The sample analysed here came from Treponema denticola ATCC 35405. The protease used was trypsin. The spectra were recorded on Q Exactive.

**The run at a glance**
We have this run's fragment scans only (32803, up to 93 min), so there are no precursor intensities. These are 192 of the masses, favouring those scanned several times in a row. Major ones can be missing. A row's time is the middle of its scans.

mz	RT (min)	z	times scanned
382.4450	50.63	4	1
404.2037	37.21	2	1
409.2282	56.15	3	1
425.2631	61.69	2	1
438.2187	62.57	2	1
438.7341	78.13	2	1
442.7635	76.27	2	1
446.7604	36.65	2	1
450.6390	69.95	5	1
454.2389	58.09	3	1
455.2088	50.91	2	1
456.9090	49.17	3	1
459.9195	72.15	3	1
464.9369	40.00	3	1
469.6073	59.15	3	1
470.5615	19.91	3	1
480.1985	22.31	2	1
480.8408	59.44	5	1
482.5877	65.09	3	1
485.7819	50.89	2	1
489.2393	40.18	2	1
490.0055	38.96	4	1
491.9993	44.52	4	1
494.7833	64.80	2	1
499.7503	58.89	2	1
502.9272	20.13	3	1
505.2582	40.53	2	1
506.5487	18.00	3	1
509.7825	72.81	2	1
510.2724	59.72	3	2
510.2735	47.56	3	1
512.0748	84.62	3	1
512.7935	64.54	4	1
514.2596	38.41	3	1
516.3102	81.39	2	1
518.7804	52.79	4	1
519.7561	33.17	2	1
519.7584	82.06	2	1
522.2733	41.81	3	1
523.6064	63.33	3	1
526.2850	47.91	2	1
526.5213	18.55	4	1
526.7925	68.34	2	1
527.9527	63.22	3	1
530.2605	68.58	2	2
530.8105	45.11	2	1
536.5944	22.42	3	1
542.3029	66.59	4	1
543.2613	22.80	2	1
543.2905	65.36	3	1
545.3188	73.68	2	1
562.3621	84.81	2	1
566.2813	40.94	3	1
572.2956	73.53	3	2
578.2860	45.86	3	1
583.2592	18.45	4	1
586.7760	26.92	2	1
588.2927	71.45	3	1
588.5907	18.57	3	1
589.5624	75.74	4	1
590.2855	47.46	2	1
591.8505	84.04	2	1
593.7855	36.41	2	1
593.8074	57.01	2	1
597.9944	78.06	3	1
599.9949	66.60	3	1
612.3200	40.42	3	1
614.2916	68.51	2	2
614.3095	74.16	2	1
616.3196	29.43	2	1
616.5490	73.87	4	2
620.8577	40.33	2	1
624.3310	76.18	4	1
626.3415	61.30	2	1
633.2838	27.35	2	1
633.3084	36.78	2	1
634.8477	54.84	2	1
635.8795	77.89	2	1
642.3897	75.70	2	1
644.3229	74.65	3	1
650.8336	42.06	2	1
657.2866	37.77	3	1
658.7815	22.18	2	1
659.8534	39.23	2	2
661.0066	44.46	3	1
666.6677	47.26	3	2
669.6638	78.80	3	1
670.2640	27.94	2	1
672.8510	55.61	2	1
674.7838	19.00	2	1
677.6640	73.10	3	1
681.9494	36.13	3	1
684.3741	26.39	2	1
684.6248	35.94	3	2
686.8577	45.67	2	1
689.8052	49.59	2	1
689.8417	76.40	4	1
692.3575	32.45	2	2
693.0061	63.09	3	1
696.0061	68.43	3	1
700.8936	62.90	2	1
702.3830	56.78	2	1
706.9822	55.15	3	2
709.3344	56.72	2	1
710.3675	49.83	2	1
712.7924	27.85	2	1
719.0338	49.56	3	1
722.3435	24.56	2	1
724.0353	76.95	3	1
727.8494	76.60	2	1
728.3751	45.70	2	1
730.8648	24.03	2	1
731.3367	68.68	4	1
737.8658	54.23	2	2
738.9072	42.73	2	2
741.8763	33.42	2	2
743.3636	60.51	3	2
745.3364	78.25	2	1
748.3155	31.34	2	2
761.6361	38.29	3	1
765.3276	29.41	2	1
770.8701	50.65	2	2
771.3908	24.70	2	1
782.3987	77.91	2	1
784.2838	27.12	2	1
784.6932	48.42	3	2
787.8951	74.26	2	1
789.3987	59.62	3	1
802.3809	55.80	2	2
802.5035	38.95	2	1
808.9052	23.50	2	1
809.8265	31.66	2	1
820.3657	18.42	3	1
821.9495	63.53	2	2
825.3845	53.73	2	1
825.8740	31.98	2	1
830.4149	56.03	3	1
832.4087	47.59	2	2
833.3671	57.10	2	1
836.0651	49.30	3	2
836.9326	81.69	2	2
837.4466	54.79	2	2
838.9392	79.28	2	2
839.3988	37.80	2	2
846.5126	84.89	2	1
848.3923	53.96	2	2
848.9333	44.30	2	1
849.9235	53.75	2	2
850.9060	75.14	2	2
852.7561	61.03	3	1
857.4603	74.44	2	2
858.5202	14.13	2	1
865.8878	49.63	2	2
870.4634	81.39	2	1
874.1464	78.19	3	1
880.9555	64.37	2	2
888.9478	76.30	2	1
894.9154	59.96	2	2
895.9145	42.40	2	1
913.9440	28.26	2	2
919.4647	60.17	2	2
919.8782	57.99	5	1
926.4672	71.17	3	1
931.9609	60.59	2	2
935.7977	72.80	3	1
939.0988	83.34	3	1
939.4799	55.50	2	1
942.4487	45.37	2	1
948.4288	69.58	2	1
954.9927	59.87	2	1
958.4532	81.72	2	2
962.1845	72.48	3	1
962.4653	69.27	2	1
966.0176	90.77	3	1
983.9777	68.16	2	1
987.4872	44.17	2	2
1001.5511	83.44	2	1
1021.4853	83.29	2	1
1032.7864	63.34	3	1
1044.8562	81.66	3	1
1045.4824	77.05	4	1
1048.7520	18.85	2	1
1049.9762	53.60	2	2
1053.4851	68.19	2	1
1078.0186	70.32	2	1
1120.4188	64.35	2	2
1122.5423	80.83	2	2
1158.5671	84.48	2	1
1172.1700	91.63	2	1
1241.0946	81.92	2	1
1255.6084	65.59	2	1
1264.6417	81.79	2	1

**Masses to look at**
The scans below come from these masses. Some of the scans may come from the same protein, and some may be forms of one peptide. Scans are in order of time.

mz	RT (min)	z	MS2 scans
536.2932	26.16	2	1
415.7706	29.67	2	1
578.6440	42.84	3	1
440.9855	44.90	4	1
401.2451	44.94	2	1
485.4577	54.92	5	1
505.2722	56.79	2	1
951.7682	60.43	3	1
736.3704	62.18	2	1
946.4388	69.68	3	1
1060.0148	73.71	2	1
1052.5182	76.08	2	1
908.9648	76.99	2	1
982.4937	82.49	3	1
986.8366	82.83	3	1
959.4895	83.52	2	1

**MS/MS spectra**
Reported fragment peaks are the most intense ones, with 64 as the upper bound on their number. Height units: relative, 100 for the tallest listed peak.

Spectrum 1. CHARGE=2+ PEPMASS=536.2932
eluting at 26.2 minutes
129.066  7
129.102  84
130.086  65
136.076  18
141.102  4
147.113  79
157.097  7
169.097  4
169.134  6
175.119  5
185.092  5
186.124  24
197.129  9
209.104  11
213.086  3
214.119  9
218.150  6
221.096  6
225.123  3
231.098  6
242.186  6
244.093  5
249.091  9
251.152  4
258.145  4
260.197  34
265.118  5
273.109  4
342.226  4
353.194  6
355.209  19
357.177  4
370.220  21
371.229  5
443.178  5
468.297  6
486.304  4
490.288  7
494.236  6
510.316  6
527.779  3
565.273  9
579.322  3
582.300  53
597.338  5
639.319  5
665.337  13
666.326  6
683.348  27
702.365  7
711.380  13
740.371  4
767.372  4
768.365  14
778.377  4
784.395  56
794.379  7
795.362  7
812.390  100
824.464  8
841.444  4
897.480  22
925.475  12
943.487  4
Ions assigned:
* 147.11 = y1 +K
* 260.20 = y2 +L
* 490.29 = y4 +TE
* 702.37 = y6 +PD
* 214.12 = b2 +NV
* 370.22 = b3 +R
* 582.30 = b5 +PD
* 683.35 = b6 +T
* 812.39 = b7 +E
* 925.48 = b8 +L
* 129.10 = y1-H2O
* 130.09 = y1-NH3
* 242.19 = y2-H2O
* 371.23 = y3-H2O
* 841.44 = y7-NH3
* 353.19 = b3-NH3
* 565.27 = b5-NH3
* 665.34 = b6-H2O
* 666.33 = b6-NH3
* 794.38 = b7-H2O
* 795.36 = b7-NH3
* 186.12 = a2
* 342.23 = a3
* 784.40 = a7
* 897.48 = a8
* 527.78 = prec-NH3++
* 185.09 = internal-PD-CO
* 213.09 = internal-PD
* 231.10 = internal-TE
* 443.18 = internal-PDTE
Potential peptides:
1) NVRPDTELK 99%
From: TldD/PmbA family protein (TDE_2406, Q73JL2)

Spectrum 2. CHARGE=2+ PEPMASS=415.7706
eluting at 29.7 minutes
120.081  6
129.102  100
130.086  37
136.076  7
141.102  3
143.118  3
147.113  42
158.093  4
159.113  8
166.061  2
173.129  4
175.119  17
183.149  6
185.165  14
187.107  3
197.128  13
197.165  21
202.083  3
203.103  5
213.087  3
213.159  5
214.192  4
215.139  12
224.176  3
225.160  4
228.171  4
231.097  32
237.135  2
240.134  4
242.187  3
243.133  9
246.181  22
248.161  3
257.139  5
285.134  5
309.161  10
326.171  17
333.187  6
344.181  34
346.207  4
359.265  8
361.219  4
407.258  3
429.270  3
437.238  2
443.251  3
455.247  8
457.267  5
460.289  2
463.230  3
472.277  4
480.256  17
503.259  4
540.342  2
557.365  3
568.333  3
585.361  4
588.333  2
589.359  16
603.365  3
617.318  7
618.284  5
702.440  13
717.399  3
Ions assigned:
* 147.11 = y1 +K
* 246.18 = y2 +V
* 359.27 = y3 +I
* 589.36 = y5 +TE
* 702.44 = y6 +I
* 242.19 = b2 +KI
* 472.28 = b4 +TE
* 585.36 = b5 +I
* 129.10 = y1-H2O
* 130.09 = y1-NH3
* 228.17 = y2-H2O
* 224.18 = b2-H2O
* 225.16 = b2-NH3
* 455.25 = b4-NH3
* 568.33 = b5-NH3
* 214.19 = a2
* 557.37 = a5
* 407.26 = prec-NH3++
* 326.17 = internal-ITE-H2O
* 344.18 = internal-ITE
* 443.25 = internal-TEIV
* 457.27 = internal-ITEI
Potential peptides:
1) KITEIVK 99%
From: Histidine ammonia-lyase (hutH, Q73Q56)

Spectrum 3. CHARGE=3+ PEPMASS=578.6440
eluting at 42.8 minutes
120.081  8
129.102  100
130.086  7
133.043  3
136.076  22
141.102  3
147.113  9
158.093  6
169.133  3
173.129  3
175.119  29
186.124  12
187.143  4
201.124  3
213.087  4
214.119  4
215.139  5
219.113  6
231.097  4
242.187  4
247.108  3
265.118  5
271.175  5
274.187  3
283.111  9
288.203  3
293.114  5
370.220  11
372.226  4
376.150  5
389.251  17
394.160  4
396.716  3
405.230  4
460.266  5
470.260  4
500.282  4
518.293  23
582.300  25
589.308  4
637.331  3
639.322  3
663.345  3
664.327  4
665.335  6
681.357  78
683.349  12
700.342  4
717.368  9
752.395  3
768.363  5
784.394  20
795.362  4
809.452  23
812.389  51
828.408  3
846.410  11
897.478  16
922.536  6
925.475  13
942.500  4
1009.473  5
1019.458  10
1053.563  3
Against scan 1, this peptide measures about 662.34 Da heavier. Recurring here: scan 1's b2, b3, b5, b6, b7 and b8. Shifted by that mass: scan 1's y1 to 809.45 (y6 here), y2 to 922.54 (y7 here).
Ions assigned:
* 175.12 = y1 +R
* 288.20 = y2 +L
* 389.25 = y3 +T
* 518.29 = y4 +E
* 681.36 = y5 +Y
* 809.45 = y6 +K
* 405.23 = y6++
* 922.54 = y7 +L
* 214.12 = b2 +NV
* 370.22 = b3 +R
* 582.30 = b5 +PD
* 683.35 = b6 +T
* 812.39 = b7 +E
* 925.48 = b8 +L
* 1053.56 = b9 +K
* 158.09 = y1-NH3
* 271.18 = y2-NH3
* 372.23 = y3-NH3
* 500.28 = y4-H2O
* 663.35 = y5-H2O
* 664.33 = y5-NH3
* 396.72 = y6-NH3++
* 752.40 = y12-NH3++
* 665.34 = b6-H2O
* 795.36 = b7-NH3
* 186.12 = a2
* 784.39 = a7
* 897.48 = a8
* 187.14 = internal-TL-CO
* 213.09 = internal-PD
* 215.14 = internal-TL
* 231.10 = internal-TE
* 242.19 = internal-LK
* 265.12 = internal-YE-CO
* 293.11 = internal-YE
* 376.15 = internal-YET-H2O
* 394.16 = internal-YET
* 136.08 = Imm-Y
Potential peptides:
1) NVRPDTELKYETLR 99%
From: TldD/PmbA family protein (TDE_2406, Q73JL2)
Probably co-isolated: M(ox)YEQEWVR/2 at m/z 578.76, with y2 274.19, y3 460.27, y4 589.31, y5 717.37, y6 846.41, y7 1009.47

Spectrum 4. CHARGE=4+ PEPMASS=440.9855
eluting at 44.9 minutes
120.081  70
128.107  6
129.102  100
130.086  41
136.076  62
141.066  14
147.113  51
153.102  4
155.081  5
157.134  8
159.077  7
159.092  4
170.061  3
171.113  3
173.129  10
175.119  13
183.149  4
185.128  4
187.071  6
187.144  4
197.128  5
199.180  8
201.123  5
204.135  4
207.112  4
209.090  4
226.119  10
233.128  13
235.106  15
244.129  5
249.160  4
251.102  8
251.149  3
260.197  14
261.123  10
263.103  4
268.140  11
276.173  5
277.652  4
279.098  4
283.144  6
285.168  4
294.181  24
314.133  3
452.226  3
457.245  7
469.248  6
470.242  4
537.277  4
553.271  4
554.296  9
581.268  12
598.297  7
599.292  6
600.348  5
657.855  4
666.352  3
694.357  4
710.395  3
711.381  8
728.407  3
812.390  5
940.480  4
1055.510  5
Ions assigned:
* 147.11 = y1 +K
* 260.20 = y2 +L
* 657.86 = y11++
* 185.13 = b2 +IA
* 452.23 = b8++
* 129.10 = y1-H2O
* 130.09 = y1-NH3
* 157.13 = a2
* 314.13 = internal-PDT
* 120.08 = Imm-F
Potential peptides:
1) IADFDKNVRPDTELK 90%
From: TldD/PmbA family protein (TDE_2406, Q73JL2)

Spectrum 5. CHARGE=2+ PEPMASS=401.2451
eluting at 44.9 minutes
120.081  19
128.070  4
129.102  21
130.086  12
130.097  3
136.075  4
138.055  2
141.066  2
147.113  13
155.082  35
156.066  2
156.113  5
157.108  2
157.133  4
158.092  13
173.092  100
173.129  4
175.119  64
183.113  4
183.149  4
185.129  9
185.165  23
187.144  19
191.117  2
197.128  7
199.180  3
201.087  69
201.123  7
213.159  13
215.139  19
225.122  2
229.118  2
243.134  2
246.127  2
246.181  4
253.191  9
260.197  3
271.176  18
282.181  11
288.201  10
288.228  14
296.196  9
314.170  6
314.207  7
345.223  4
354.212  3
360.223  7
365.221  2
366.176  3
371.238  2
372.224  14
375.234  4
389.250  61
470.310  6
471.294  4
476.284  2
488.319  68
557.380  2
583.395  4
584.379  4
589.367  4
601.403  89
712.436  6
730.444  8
Ions assigned:
* 175.12 = y1 +R
* 288.20 = y2 +L
* 389.25 = y3 +T
* 488.32 = y4 +V
* 601.40 = y5 +L
* 730.44 = y6 +E
* 201.09 = b2 +AE
* 314.17 = b3 +L
* 157.11 = y1-H2O
* 158.09 = y1-NH3
* 271.18 = y2-NH3
* 371.24 = y3-H2O
* 372.22 = y3-NH3
* 470.31 = y4-H2O
* 471.29 = y4-NH3
* 583.40 = y5-H2O
* 584.38 = y5-NH3
* 712.44 = y6-H2O
* 173.09 = a2
* 173.13 = internal-VT-CO
* 183.11 = internal-VT-H2O
* 185.17 = internal-LV-CO
* 187.14 = internal-TL-CO
* 197.13 = internal-TL-H2O
* 201.12 = internal-VT
* 213.16 = internal-LV
* 215.14 = internal-TL
* 225.12 = internal-EL-H2O
* 243.13 = internal-EL
* 296.20 = internal-LVT-H2O
* 314.21 = internal-LVT
Potential peptides:
1) AELVTLR 99%
From: TldD/PmbA family protein (TDE_2406, Q73JL2)

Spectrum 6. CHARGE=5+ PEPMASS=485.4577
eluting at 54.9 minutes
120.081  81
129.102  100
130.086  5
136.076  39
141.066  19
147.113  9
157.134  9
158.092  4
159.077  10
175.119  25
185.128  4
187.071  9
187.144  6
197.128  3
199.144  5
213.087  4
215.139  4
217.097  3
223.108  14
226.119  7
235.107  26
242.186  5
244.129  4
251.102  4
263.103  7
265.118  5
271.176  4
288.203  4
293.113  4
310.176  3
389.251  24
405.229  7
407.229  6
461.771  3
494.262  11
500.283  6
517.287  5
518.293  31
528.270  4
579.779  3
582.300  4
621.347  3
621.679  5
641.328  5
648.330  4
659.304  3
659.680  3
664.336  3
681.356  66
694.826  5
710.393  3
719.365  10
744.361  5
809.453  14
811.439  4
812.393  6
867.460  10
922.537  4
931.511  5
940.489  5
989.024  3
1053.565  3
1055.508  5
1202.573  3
Compared with scan 4, this peptide measures about 662.34 Da heavier. The peaks in common include that scan's b2. Moved by the same mass, divided by the ion's charge: that scan's y1 to 809.45 (y6 here), y2 to 922.54 (y7 here), y11++ to 989.02 (y16++ here).
Ions assigned:
* 175.12 = y1 +R
* 288.20 = y2 +L
* 389.25 = y3 +T
* 518.29 = y4 +E
* 681.36 = y5 +Y
* 809.45 = y6 +K
* 405.23 = y6++
* 922.54 = y7 +L
* 461.77 = y7++
* 867.46 = y14++
* 931.51 = y15++ +K
* 621.35 = y15+++
* 989.02 = y16++ +D
* 659.68 = y16+++
* 185.13 = b2 +IA
* 158.09 = y1-NH3
* 271.18 = y2-NH3
* 500.28 = y4-H2O
* 664.34 = y5-NH3
* 517.29 = y8-H2O++
* 157.13 = a2
* 159.08 = internal-AD-CO
* 187.07 = internal-AD
* 187.14 = internal-TL-CO
* 197.13 = internal-TL-H2O
* 213.09 = internal-PD
* 215.14 = internal-TL
* 235.11 = internal-DF-CO
* 242.19 = internal-LK
* 244.13 = internal-DK
* 263.10 = internal-DF
* 265.12 = internal-YE-CO
* 293.11 = internal-YE
* 120.08 = Imm-F
* 136.08 = Imm-Y
* 621.68 = y15+++ 13C
Potential peptides:
1) IADFDKNVRPDTELKYETLR 99%
From: TldD/PmbA family protein (TDE_2406, Q73JL2)

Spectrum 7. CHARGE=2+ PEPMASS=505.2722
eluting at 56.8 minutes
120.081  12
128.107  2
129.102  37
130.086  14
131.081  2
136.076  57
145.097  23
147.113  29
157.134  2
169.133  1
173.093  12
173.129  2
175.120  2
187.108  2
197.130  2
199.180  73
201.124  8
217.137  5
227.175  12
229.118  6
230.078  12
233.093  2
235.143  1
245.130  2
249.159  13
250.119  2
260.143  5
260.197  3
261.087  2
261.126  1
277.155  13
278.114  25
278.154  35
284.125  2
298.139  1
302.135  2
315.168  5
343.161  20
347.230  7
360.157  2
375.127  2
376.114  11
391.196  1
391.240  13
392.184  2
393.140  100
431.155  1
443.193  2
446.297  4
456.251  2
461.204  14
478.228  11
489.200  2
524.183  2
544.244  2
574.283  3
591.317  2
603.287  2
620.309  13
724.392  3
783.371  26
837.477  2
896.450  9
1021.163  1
Ions assigned:
* 147.11 = y1 +K
* 278.15 = y2 +M
* 391.24 = y3 +I
* 620.31 = y5 +ND
* 783.37 = y6 +Y
* 896.45 = y7 +L
* 227.18 = b2 +IL
* 129.10 = y1-H2O
* 130.09 = y1-NH3
* 260.14 = y2-H2O
* 261.13 = y2-NH3
* 603.29 = y5-NH3
* 199.18 = a2
* 201.12 = internal-DI-CO
* 217.14 = internal-IM-CO
* 229.12 = internal-DI
* 230.08 = internal-ND
* 245.13 = internal-IM
* 249.16 = internal-LY-CO
* 250.12 = internal-YN-CO
* 277.16 = internal-LY
* 278.11 = internal-YN
* 343.16 = internal-NDI
* 360.16 = internal-DIM
* 391.20 = internal-LYN
* 393.14 = internal-YND
* 136.08 = Imm-Y
Potential peptides:
1) ILYNDIMK 95%
From: Histidine ammonia-lyase (hutH, Q73Q56)

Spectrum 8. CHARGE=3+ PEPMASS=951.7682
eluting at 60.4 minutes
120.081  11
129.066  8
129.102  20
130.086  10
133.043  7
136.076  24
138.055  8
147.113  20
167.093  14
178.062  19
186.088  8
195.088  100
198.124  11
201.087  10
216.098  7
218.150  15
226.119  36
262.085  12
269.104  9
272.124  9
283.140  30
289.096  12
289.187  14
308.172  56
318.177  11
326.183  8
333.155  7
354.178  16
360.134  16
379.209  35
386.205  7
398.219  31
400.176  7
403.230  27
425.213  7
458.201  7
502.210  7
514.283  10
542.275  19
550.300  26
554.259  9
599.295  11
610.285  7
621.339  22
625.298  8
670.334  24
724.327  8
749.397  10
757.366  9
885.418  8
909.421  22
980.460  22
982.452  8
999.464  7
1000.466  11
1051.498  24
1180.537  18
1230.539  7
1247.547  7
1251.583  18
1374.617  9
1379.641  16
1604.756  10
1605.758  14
Ions assigned:
* 147.11 = y1 +K
* 218.15 = y2 +A
* 289.19 = y3 +A
* 403.23 = y4 +N
* 550.30 = y5 +F
* 621.34 = y6 +A
* 749.40 = y7 +Q
* 909.42 = y8 +C(cam)
* 980.46 = y9 +A
* 1051.50 = y10 +A
* 1180.54 = y11 +E
* 1251.58 = y12 +A
* 1379.64 = y14 +GA
* 1604.76 = y16 +PQ
* 195.09 = b2 +GH
* 308.17 = b3 +I
* 379.21 = b4 +A
* 542.28 = b5 +Y
* 599.30 = b6 +G
* 670.33 = b7 +A
* 757.37 = b8 +S
* 885.42 = b9 +Q
* 999.46 = b10 +N
* 1247.55 = b12 +M(ox)T
* 129.10 = y1-H2O
* 130.09 = y1-NH3
* 386.21 = y4-NH3
* 982.45 = b10-NH3
* 1230.54 = b12-NH3
* 167.09 = a2
* 129.07 = internal-GA
* 186.09 = internal-QG
* 198.12 = internal-PQ-CO
* 201.09 = internal-AE
* 216.10 = internal-SQ
* 226.12 = internal-PQ
* 262.09 = internal-NM(ox)
* 272.12 = internal-AAE
* 283.14 = internal-PQG
* 289.10 = internal-C(cam)Q
* 333.16 = internal-AFN
* 354.18 = internal-PQGA
* 360.13 = internal-AC(cam)Q
* 425.21 = internal-PQGAA
* 554.26 = internal-PQGAAE
* 120.08 = Imm-F
* 133.04 = Imm-C(cam)
* 136.08 = Imm-Y
* 1000.47 = b10 13C
* 1605.76 = y16 13C
Potential peptides:
1) GHIAYGASQNM(ox)TPQGAAEAAC(cam)QAFNAAK at M+2 98%
From: TldD/PmbA family protein (TDE_2406, Q73JL2)

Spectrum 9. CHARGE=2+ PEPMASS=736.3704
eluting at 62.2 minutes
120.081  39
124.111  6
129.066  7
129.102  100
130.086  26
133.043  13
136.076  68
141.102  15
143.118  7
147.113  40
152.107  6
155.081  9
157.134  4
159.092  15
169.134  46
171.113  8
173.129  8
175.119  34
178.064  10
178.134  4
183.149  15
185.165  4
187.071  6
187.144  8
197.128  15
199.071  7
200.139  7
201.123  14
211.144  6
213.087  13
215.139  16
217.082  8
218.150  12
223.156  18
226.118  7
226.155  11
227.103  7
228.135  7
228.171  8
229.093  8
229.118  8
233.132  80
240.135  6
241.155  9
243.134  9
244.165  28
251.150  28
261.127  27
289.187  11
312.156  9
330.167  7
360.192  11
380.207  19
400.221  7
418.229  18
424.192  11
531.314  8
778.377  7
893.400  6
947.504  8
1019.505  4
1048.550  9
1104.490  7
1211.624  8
Ions assigned:
* 147.11 = y1 +K
* 218.15 = y2 +A
* 289.19 = y3 +A
* 418.23 = y4 +E
* 531.31 = y5 +L
* 947.50 = y9
* 1048.55 = y10 +T
* 1211.62 = y11 +Y
* 261.13 = b2 +M(ox)I
* 424.19 = b3 +Y
* 129.10 = y1-H2O
* 130.09 = y1-NH3
* 200.14 = y2-H2O
* 201.12 = y2-NH3
* 400.22 = y4-H2O
* 197.13 = b2-CH4SO
* 360.19 = b3-CH4SO
* 233.13 = a2
* 312.16 = internal-ESL-H2O
* 330.17 = internal-ESL
* 136.08 = Imm-Y
Potential peptides:
1) M(ox)IYTSESLLEAAK 99%
From: TldD/PmbA family protein (TDE_2406, Q73JL2)

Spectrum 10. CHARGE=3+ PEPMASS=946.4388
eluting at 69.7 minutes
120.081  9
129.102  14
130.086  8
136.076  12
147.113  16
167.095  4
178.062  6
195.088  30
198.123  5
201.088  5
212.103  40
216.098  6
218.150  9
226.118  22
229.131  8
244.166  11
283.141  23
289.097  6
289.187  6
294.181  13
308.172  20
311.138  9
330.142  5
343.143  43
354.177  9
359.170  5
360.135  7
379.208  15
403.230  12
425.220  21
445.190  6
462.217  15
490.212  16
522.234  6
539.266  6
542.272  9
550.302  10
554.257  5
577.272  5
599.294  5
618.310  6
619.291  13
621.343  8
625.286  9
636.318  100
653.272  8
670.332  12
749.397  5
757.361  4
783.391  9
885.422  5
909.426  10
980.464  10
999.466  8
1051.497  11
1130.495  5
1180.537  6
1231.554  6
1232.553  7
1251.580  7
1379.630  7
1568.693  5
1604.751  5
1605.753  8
Ions assigned:
* 147.11 = y1 +K
* 218.15 = y2 +A
* 289.19 = y3 +A
* 403.23 = y4 +N
* 550.30 = y5 +F
* 749.40 = y7 +QA
* 909.43 = y8 +C(cam)
* 980.46 = y9 +A
* 1051.50 = y10 +A
* 1180.54 = y11 +E
* 1251.58 = y12 +A
* 1379.63 = y14 +GA
* 1604.75 = y16 +PQ
* 195.09 = b2 +GH
* 308.17 = b3 +I
* 379.21 = b4 +A
* 542.27 = b5 +Y
* 599.29 = b6 +G
* 670.33 = b7 +A
* 757.36 = b8 +S
* 885.42 = b9 +Q
* 999.47 = b10 +N
* 1231.55 = b12 +MT
* 129.10 = y1-H2O
* 130.09 = y1-NH3
* 167.10 = a2
* 216.10 = internal-GAS
* 283.14 = internal-PQG
* 330.14 = internal-SQN
* 354.18 = internal-PQGA
* 360.14 = internal-AC(cam)Q
* 554.26 = internal-PQGAAE
* 120.08 = Imm-F
* 136.08 = Imm-Y
* 1232.55 = b12 13C
* 1605.75 = y16 13C
Potential peptides:
1) GHIAYGASQNMTPQGAAEAAC(cam)QAFNAAK at M+2 99%
From: TldD/PmbA family protein (TDE_2406, Q73JL2)

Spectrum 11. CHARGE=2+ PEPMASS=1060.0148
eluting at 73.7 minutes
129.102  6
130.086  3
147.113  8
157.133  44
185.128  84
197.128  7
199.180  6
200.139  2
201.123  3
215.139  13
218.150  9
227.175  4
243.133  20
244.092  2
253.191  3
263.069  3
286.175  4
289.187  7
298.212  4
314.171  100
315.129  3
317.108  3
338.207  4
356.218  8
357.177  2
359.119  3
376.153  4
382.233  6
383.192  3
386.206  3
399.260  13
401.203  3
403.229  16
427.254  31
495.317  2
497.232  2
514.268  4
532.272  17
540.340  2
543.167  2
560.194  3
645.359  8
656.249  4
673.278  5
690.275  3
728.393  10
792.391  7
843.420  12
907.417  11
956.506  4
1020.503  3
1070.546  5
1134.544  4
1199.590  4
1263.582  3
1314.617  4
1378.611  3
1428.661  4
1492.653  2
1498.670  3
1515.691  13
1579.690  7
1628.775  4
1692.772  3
Ions assigned:
* 147.11 = y1 +K
* 218.15 = y2 +A
* 289.19 = y3 +A
* 403.23 = y4 +N
* 532.27 = y5 +E
* 645.36 = y6 +I
* 792.39 = y7 +M(ox)
* 907.42 = y8 +D
* 1020.50 = y9 +I
* 1134.54 = y10 +N
* 1263.58 = y11 +E
* 1378.61 = y12 +D
* 1492.65 = y13 +N
* 1579.69 = y14 +S
* 1692.77 = y15 +I
* 185.13 = b2 +AL
* 314.17 = b3 +E
* 427.25 = b4 +I
* 540.34 = b5 +I
* 129.10 = y1-H2O
* 130.09 = y1-NH3
* 200.14 = y2-H2O
* 201.12 = y2-NH3
* 386.21 = y4-NH3
* 728.39 = y7-CH4SO
* 843.42 = y8-CH4SO
* 956.51 = y9-CH4SO
* 1070.55 = y10-CH4SO
* 1199.59 = y11-CH4SO
* 1314.62 = y12-CH4SO
* 1428.66 = y13-CH4SO
* 1515.69 = y14-CH4SO
* 1628.78 = y15-CH4SO
* 157.13 = a2
* 286.18 = a3
* 399.26 = a4
* 199.18 = internal-II-CO
* 215.14 = internal-LE-CO
* 227.18 = internal-II
* 243.13 = internal-LE
* 244.09 = internal-EN
* 263.07 = internal-DM(ox)
* 315.13 = internal-ENA
* 317.11 = internal-SND
* 338.21 = internal-LEI-H2O
* 356.22 = internal-LEI
* 357.18 = internal-ENI
* 359.12 = internal-NDE
* 376.15 = internal-IDM(ox)
Potential peptides:
1) ALEIISNDENIDM(ox)IENAAK 99%
From: Histidine ammonia-lyase (hutH, Q73Q56)

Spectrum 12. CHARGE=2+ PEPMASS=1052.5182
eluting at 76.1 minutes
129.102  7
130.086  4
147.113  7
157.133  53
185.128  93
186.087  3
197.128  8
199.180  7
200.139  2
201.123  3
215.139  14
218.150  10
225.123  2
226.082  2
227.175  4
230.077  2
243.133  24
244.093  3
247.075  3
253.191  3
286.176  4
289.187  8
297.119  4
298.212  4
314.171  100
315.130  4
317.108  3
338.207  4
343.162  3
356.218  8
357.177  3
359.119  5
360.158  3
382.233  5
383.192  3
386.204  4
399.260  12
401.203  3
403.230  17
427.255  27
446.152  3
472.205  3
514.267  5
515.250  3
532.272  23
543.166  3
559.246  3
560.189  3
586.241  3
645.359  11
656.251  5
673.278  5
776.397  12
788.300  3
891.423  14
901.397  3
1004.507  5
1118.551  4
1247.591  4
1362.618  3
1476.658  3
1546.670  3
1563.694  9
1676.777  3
Ions assigned:
* 147.11 = y1 +K
* 218.15 = y2 +A
* 289.19 = y3 +A
* 403.23 = y4 +N
* 532.27 = y5 +E
* 645.36 = y6 +I
* 776.40 = y7 +M
* 891.42 = y8 +D
* 1004.51 = y9 +I
* 1118.55 = y10 +N
* 1247.59 = y11 +E
* 1362.62 = y12 +D
* 1476.66 = y13 +N
* 1563.69 = y14 +S
* 1676.78 = y15 +I
* 185.13 = b2 +AL
* 314.17 = b3 +E
* 427.26 = b4 +I
* 129.10 = y1-H2O
* 130.09 = y1-NH3
* 200.14 = y2-H2O
* 201.12 = y2-NH3
* 386.20 = y4-NH3
* 514.27 = y5-H2O
* 515.25 = y5-NH3
* 1546.67 = y14-NH3
* 157.13 = a2
* 286.18 = a3
* 399.26 = a4
* 186.09 = internal-NA
* 199.18 = internal-II-CO
* 215.14 = internal-LE-CO
* 225.12 = internal-LE-H2O
* 226.08 = internal-EN-H2O
* 227.18 = internal-II
* 230.08 = internal-ND
* 243.13 = internal-LE
* 244.09 = internal-EN
* 247.08 = internal-DM
* 297.12 = internal-ENA-H2O
* 315.13 = internal-ENA
* 317.11 = internal-SND
* 338.21 = internal-LEI-H2O
* 343.16 = internal-NID
* 356.22 = internal-LEI
* 357.18 = internal-ENI
* 359.12 = internal-NDE
* 360.16 = internal-IDM
* 446.15 = internal-SNDE
* 472.21 = internal-DENI
Potential peptides:
1) ALEIISNDENIDMIENAAK at M+1 99%
From: Histidine ammonia-lyase (hutH, Q73Q56)

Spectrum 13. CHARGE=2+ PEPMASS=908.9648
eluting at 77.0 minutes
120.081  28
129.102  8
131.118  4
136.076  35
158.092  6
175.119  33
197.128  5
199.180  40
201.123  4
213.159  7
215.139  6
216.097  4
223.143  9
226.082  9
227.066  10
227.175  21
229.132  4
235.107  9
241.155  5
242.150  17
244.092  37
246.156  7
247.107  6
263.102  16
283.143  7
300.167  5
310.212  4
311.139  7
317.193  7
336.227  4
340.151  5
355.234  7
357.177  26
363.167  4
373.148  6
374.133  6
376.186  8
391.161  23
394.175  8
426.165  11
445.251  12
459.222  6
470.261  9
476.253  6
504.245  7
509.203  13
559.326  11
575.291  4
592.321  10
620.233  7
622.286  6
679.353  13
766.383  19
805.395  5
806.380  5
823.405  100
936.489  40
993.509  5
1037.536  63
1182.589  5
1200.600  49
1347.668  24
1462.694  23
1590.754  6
Ions assigned:
* 175.12 = y1 +R
* 246.16 = y2 +A
* 317.19 = y3 +A
* 445.25 = y5 +GA
* 592.32 = y6 +F
* 679.35 = y7 +S
* 766.38 = y8 +S
* 823.41 = y9 +G
* 936.49 = y10 +I
* 1037.54 = y11 +T
* 1200.60 = y12 +Y
* 1347.67 = y13 +F
* 1462.69 = y14 +D
* 1590.75 = y15 +Q
* 227.18 = b2 +IL
* 355.23 = b3 +Q
* 470.26 = b4 +D
* 158.09 = y1-NH3
* 229.13 = y2-NH3
* 300.17 = y3-NH3
* 575.29 = y6-NH3
* 805.40 = y9-H2O
* 806.38 = y9-NH3
* 1182.59 = y12-H2O
* 199.18 = a2
* 197.13 = internal-TI-H2O
* 215.14 = internal-TI
* 216.10 = internal-QD-CO
* 235.11 = internal-SF
* 242.15 = internal-LQ
* 244.09 = internal-QD
* 263.10 = internal-DF
* 283.14 = internal-FY-CO
* 311.14 = internal-FY
* 357.18 = internal-LQD
* 363.17 = internal-SFGA
* 391.16 = internal-QDF
* 426.17 = internal-DFY
* 504.25 = internal-LQDF
* 120.08 = Imm-F
* 136.08 = Imm-Y
Potential peptides:
1) ILQDFYTIGSSFGAAAR 99%
From: TldD/PmbA family protein (TDE_2406, Q73JL2)

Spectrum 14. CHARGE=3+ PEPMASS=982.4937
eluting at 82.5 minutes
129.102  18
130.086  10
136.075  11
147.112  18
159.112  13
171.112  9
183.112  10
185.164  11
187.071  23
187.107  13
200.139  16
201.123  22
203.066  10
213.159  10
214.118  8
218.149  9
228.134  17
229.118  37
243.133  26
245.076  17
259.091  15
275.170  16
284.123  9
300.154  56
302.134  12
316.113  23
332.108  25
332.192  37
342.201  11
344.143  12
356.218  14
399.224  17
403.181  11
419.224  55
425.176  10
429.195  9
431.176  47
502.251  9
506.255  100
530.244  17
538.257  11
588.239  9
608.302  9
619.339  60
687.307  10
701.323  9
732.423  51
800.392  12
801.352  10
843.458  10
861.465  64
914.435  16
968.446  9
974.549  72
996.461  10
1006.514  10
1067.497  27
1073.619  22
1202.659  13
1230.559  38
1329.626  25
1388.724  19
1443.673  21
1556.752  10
Ions assigned:
* 147.11 = y1 +K
* 218.15 = y2 +A
* 275.17 = y3 +G
* 332.19 = y4 +G
* 419.22 = y5 +S
* 506.26 = y6 +S
* 619.34 = y7 +L
* 732.42 = y8 +L
* 861.47 = y9 +E
* 974.55 = y10 +I
* 1073.62 = y11 +V
* 1202.66 = y12 +E
* 1388.72 = y14 +GE
* 187.11 = b2 +VS
* 302.13 = b3 +D
* 431.18 = b4 +E
* 530.24 = b5 +V
* 996.46 = b9
* 1067.50 = b10 +A
* 1230.56 = b11 +Y
* 1329.63 = b12 +V
* 1443.67 = b13 +N
* 1556.75 = b14 +L
* 129.10 = y1-H2O
* 130.09 = y1-NH3
* 200.14 = y2-H2O
* 201.12 = y2-NH3
* 843.46 = y9-H2O
* 284.12 = b3-H2O
* 159.11 = a2
* 403.18 = a4
* 502.25 = a5
* 171.11 = internal-LG
* 185.16 = internal-VI-CO
* 187.07 = internal-GE
* 203.07 = internal-SD
* 213.16 = internal-VI
* 214.12 = internal-VN
* 228.13 = internal-NL
* 229.12 = internal-EV
* 243.13 = internal-IE
* 245.08 = internal-DE
* 259.09 = internal-EE
* 300.15 = internal-LGE
* 316.11 = internal-GEE
* 332.11 = internal-SDE
* 342.20 = internal-EVI
* 344.14 = internal-DEV
* 356.22 = internal-IEL
* 425.18 = internal-DTHA
* 429.20 = internal-LGEE
* 136.08 = Imm-Y
Potential peptides:
1) VSDEVIDTHAYVNLGEEVIELLSSGGAK at M+1 85%
From: TldD/PmbA family protein (TDE_2406, Q73JL2)

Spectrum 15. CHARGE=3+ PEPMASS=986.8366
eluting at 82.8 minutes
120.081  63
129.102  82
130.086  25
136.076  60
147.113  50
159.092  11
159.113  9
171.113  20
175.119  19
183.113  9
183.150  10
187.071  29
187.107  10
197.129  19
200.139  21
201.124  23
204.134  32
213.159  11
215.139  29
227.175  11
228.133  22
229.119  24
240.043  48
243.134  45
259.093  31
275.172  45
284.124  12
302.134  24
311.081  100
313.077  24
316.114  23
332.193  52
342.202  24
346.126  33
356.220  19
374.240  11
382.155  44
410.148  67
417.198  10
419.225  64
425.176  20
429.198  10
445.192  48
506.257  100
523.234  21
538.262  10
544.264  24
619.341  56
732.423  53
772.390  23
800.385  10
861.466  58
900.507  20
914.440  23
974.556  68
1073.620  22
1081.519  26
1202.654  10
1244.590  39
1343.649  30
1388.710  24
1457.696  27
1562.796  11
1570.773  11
Ions assigned:
* 147.11 = y1 +K
* 275.17 = y3 +GA
* 332.19 = y4 +G
* 419.23 = y5 +S
* 506.26 = y6 +S
* 619.34 = y7 +L
* 732.42 = y8 +L
* 861.47 = y9 +E
* 974.56 = y10 +I
* 1073.62 = y11 +V
* 1202.65 = y12 +E
* 187.11 = b2 +VS
* 302.13 = b3 +D
* 445.19 = b4 +E(me)
* 544.26 = b5 +V
* 1081.52 = b10
* 1244.59 = b11 +Y
* 1343.65 = b12 +V
* 1457.70 = b13 +N
* 1570.77 = b14 +L
* 129.10 = y1-H2O
* 130.09 = y1-NH3
* 200.14 = y2-H2O
* 201.12 = y2-NH3
* 284.12 = b3-H2O
* 159.11 = a2
* 417.20 = a4
* 171.11 = internal-LG
* 187.07 = internal-GE
* 213.16 = internal-VI
* 215.14 = internal-E(me)V-CO
* 227.18 = internal-LL
* 228.13 = internal-NL
* 229.12 = internal-ID
* 243.13 = internal-E(me)V
* 259.09 = internal-DE(me)
* 316.11 = internal-GEE
* 342.20 = internal-EVI
* 346.13 = internal-SDE(me)
* 356.22 = internal-E(me)VI
* 425.18 = internal-DTHA
* 429.20 = internal-LGEE
* 136.08 = Imm-Y
Potential peptides:
1) VSDE(me)VIDTHAYVNLGEEVIELLSSGGAK 90%
From: TldD/PmbA family protein (TDE_2406, Q73JL2)

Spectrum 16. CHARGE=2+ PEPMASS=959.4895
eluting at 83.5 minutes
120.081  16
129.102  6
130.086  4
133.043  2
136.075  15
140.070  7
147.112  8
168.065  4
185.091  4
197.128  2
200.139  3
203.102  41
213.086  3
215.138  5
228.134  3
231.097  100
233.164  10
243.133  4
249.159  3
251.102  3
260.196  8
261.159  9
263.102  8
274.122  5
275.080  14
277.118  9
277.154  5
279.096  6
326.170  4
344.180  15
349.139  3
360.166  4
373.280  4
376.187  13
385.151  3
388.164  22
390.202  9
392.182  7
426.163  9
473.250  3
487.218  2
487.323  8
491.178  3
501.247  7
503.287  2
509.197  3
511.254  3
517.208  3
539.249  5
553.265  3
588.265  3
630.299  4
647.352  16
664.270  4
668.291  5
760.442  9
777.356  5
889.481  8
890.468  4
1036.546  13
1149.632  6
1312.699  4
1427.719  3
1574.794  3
Ions assigned:
* 147.11 = y1 +K
* 260.20 = y2 +L
* 373.28 = y3 +I
* 487.32 = y4 +N
* 647.35 = y5 +C(cam)
* 760.44 = y6 +I
* 889.48 = y7 +E
* 1036.55 = y8 +F
* 1149.63 = y9 +L
* 1312.70 = y10 +Y
* 1427.72 = y11 +D
* 1574.79 = y12 +F
* 231.10 = b2 +TE
* 344.18 = b3 +I
* 129.10 = y1-H2O
* 130.09 = y1-NH3
* 213.09 = b2-H2O
* 326.17 = b3-H2O
* 588.27 = b5-H2O
* 203.10 = a2
* 200.14 = internal-NI-CO
* 215.14 = internal-EI-CO
* 228.13 = internal-NI
* 233.16 = internal-IF-CO
* 243.13 = internal-EI
* 249.16 = internal-YL-CO
* 251.10 = internal-DY-CO
* 261.16 = internal-IF
* 263.10 = internal-FD
* 274.12 = internal-IC(cam)
* 275.08 = internal-C(cam)N
* 277.12 = internal-FE
* 277.15 = internal-YL
* 279.10 = internal-DY
* 376.19 = internal-IFD
* 388.16 = internal-IC(cam)N
* 390.20 = internal-EIF
* 392.18 = internal-DYL
* 426.16 = internal-FDY
* 501.25 = internal-IC(cam)NI
* 503.29 = internal-LFEI
* 517.21 = internal-EIC(cam)N
* 539.25 = internal-IFDY
* 553.27 = internal-YLFE
* 120.08 = Imm-F
* 133.04 = Imm-C(cam)
* 136.08 = Imm-Y
Potential peptides:
1) TEIFDYLFEIC(cam)NILK 99%
From: TldD/PmbA family protein (TDE_2406, Q73JL2)

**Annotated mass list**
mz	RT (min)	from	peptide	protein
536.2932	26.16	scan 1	NVRPDTELK	TldD/PmbA family protein (Q73JL2)
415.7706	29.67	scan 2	KITEIVK	hutH
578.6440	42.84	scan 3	NVRPDTELKYETLR	TldD/PmbA family protein (Q73JL2)
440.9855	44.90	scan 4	IADFDKNVRPDTELK	TldD/PmbA family protein (Q73JL2)
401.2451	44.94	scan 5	AELVTLR	TldD/PmbA family protein (Q73JL2)
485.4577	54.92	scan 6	IADFDKNVRPDTELKYETLR	TldD/PmbA family protein (Q73JL2)
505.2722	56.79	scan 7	ILYNDIMK	hutH
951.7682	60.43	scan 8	GHIAYGASQNM(ox)TPQGAAEAAC(cam)QAFNAAK at M+2	TldD/PmbA family protein (Q73JL2)
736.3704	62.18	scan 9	M(ox)IYTSESLLEAAK	TldD/PmbA family protein (Q73JL2)
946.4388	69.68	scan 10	GHIAYGASQNMTPQGAAEAAC(cam)QAFNAAK at M+2	TldD/PmbA family protein (Q73JL2)
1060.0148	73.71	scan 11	ALEIISNDENIDM(ox)IENAAK	hutH
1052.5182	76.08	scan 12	ALEIISNDENIDMIENAAK at M+1	hutH
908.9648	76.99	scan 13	ILQDFYTIGSSFGAAAR	TldD/PmbA family protein (Q73JL2)
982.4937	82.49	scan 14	VSDEVIDTHAYVNLGEEVIELLSSGGAK at M+1	TldD/PmbA family protein (Q73JL2)
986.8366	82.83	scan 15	VSDE(me)VIDTHAYVNLGEEVIELLSSGGAK	TldD/PmbA family protein (Q73JL2)
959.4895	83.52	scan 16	TEIFDYLFEIC(cam)NILK	TldD/PmbA family protein (Q73JL2)

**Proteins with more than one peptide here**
- Scans 1, 3, 4, 5, 6, 8, 9, 10, 13, 14, 15 and 16: 10 peptides of TldD/PmbA family protein (TDE_2406, Q73JL2). These scans cover residues 1-13, 19-25, 60-87, 94-113 and 122-181 of its 488 residues.
- Scans 2, 7, 11 and 12: 3 peptides of Histidine ammonia-lyase (hutH, Q73Q56). These scans cover residues 427-433 and 481-507 of its 507 residues.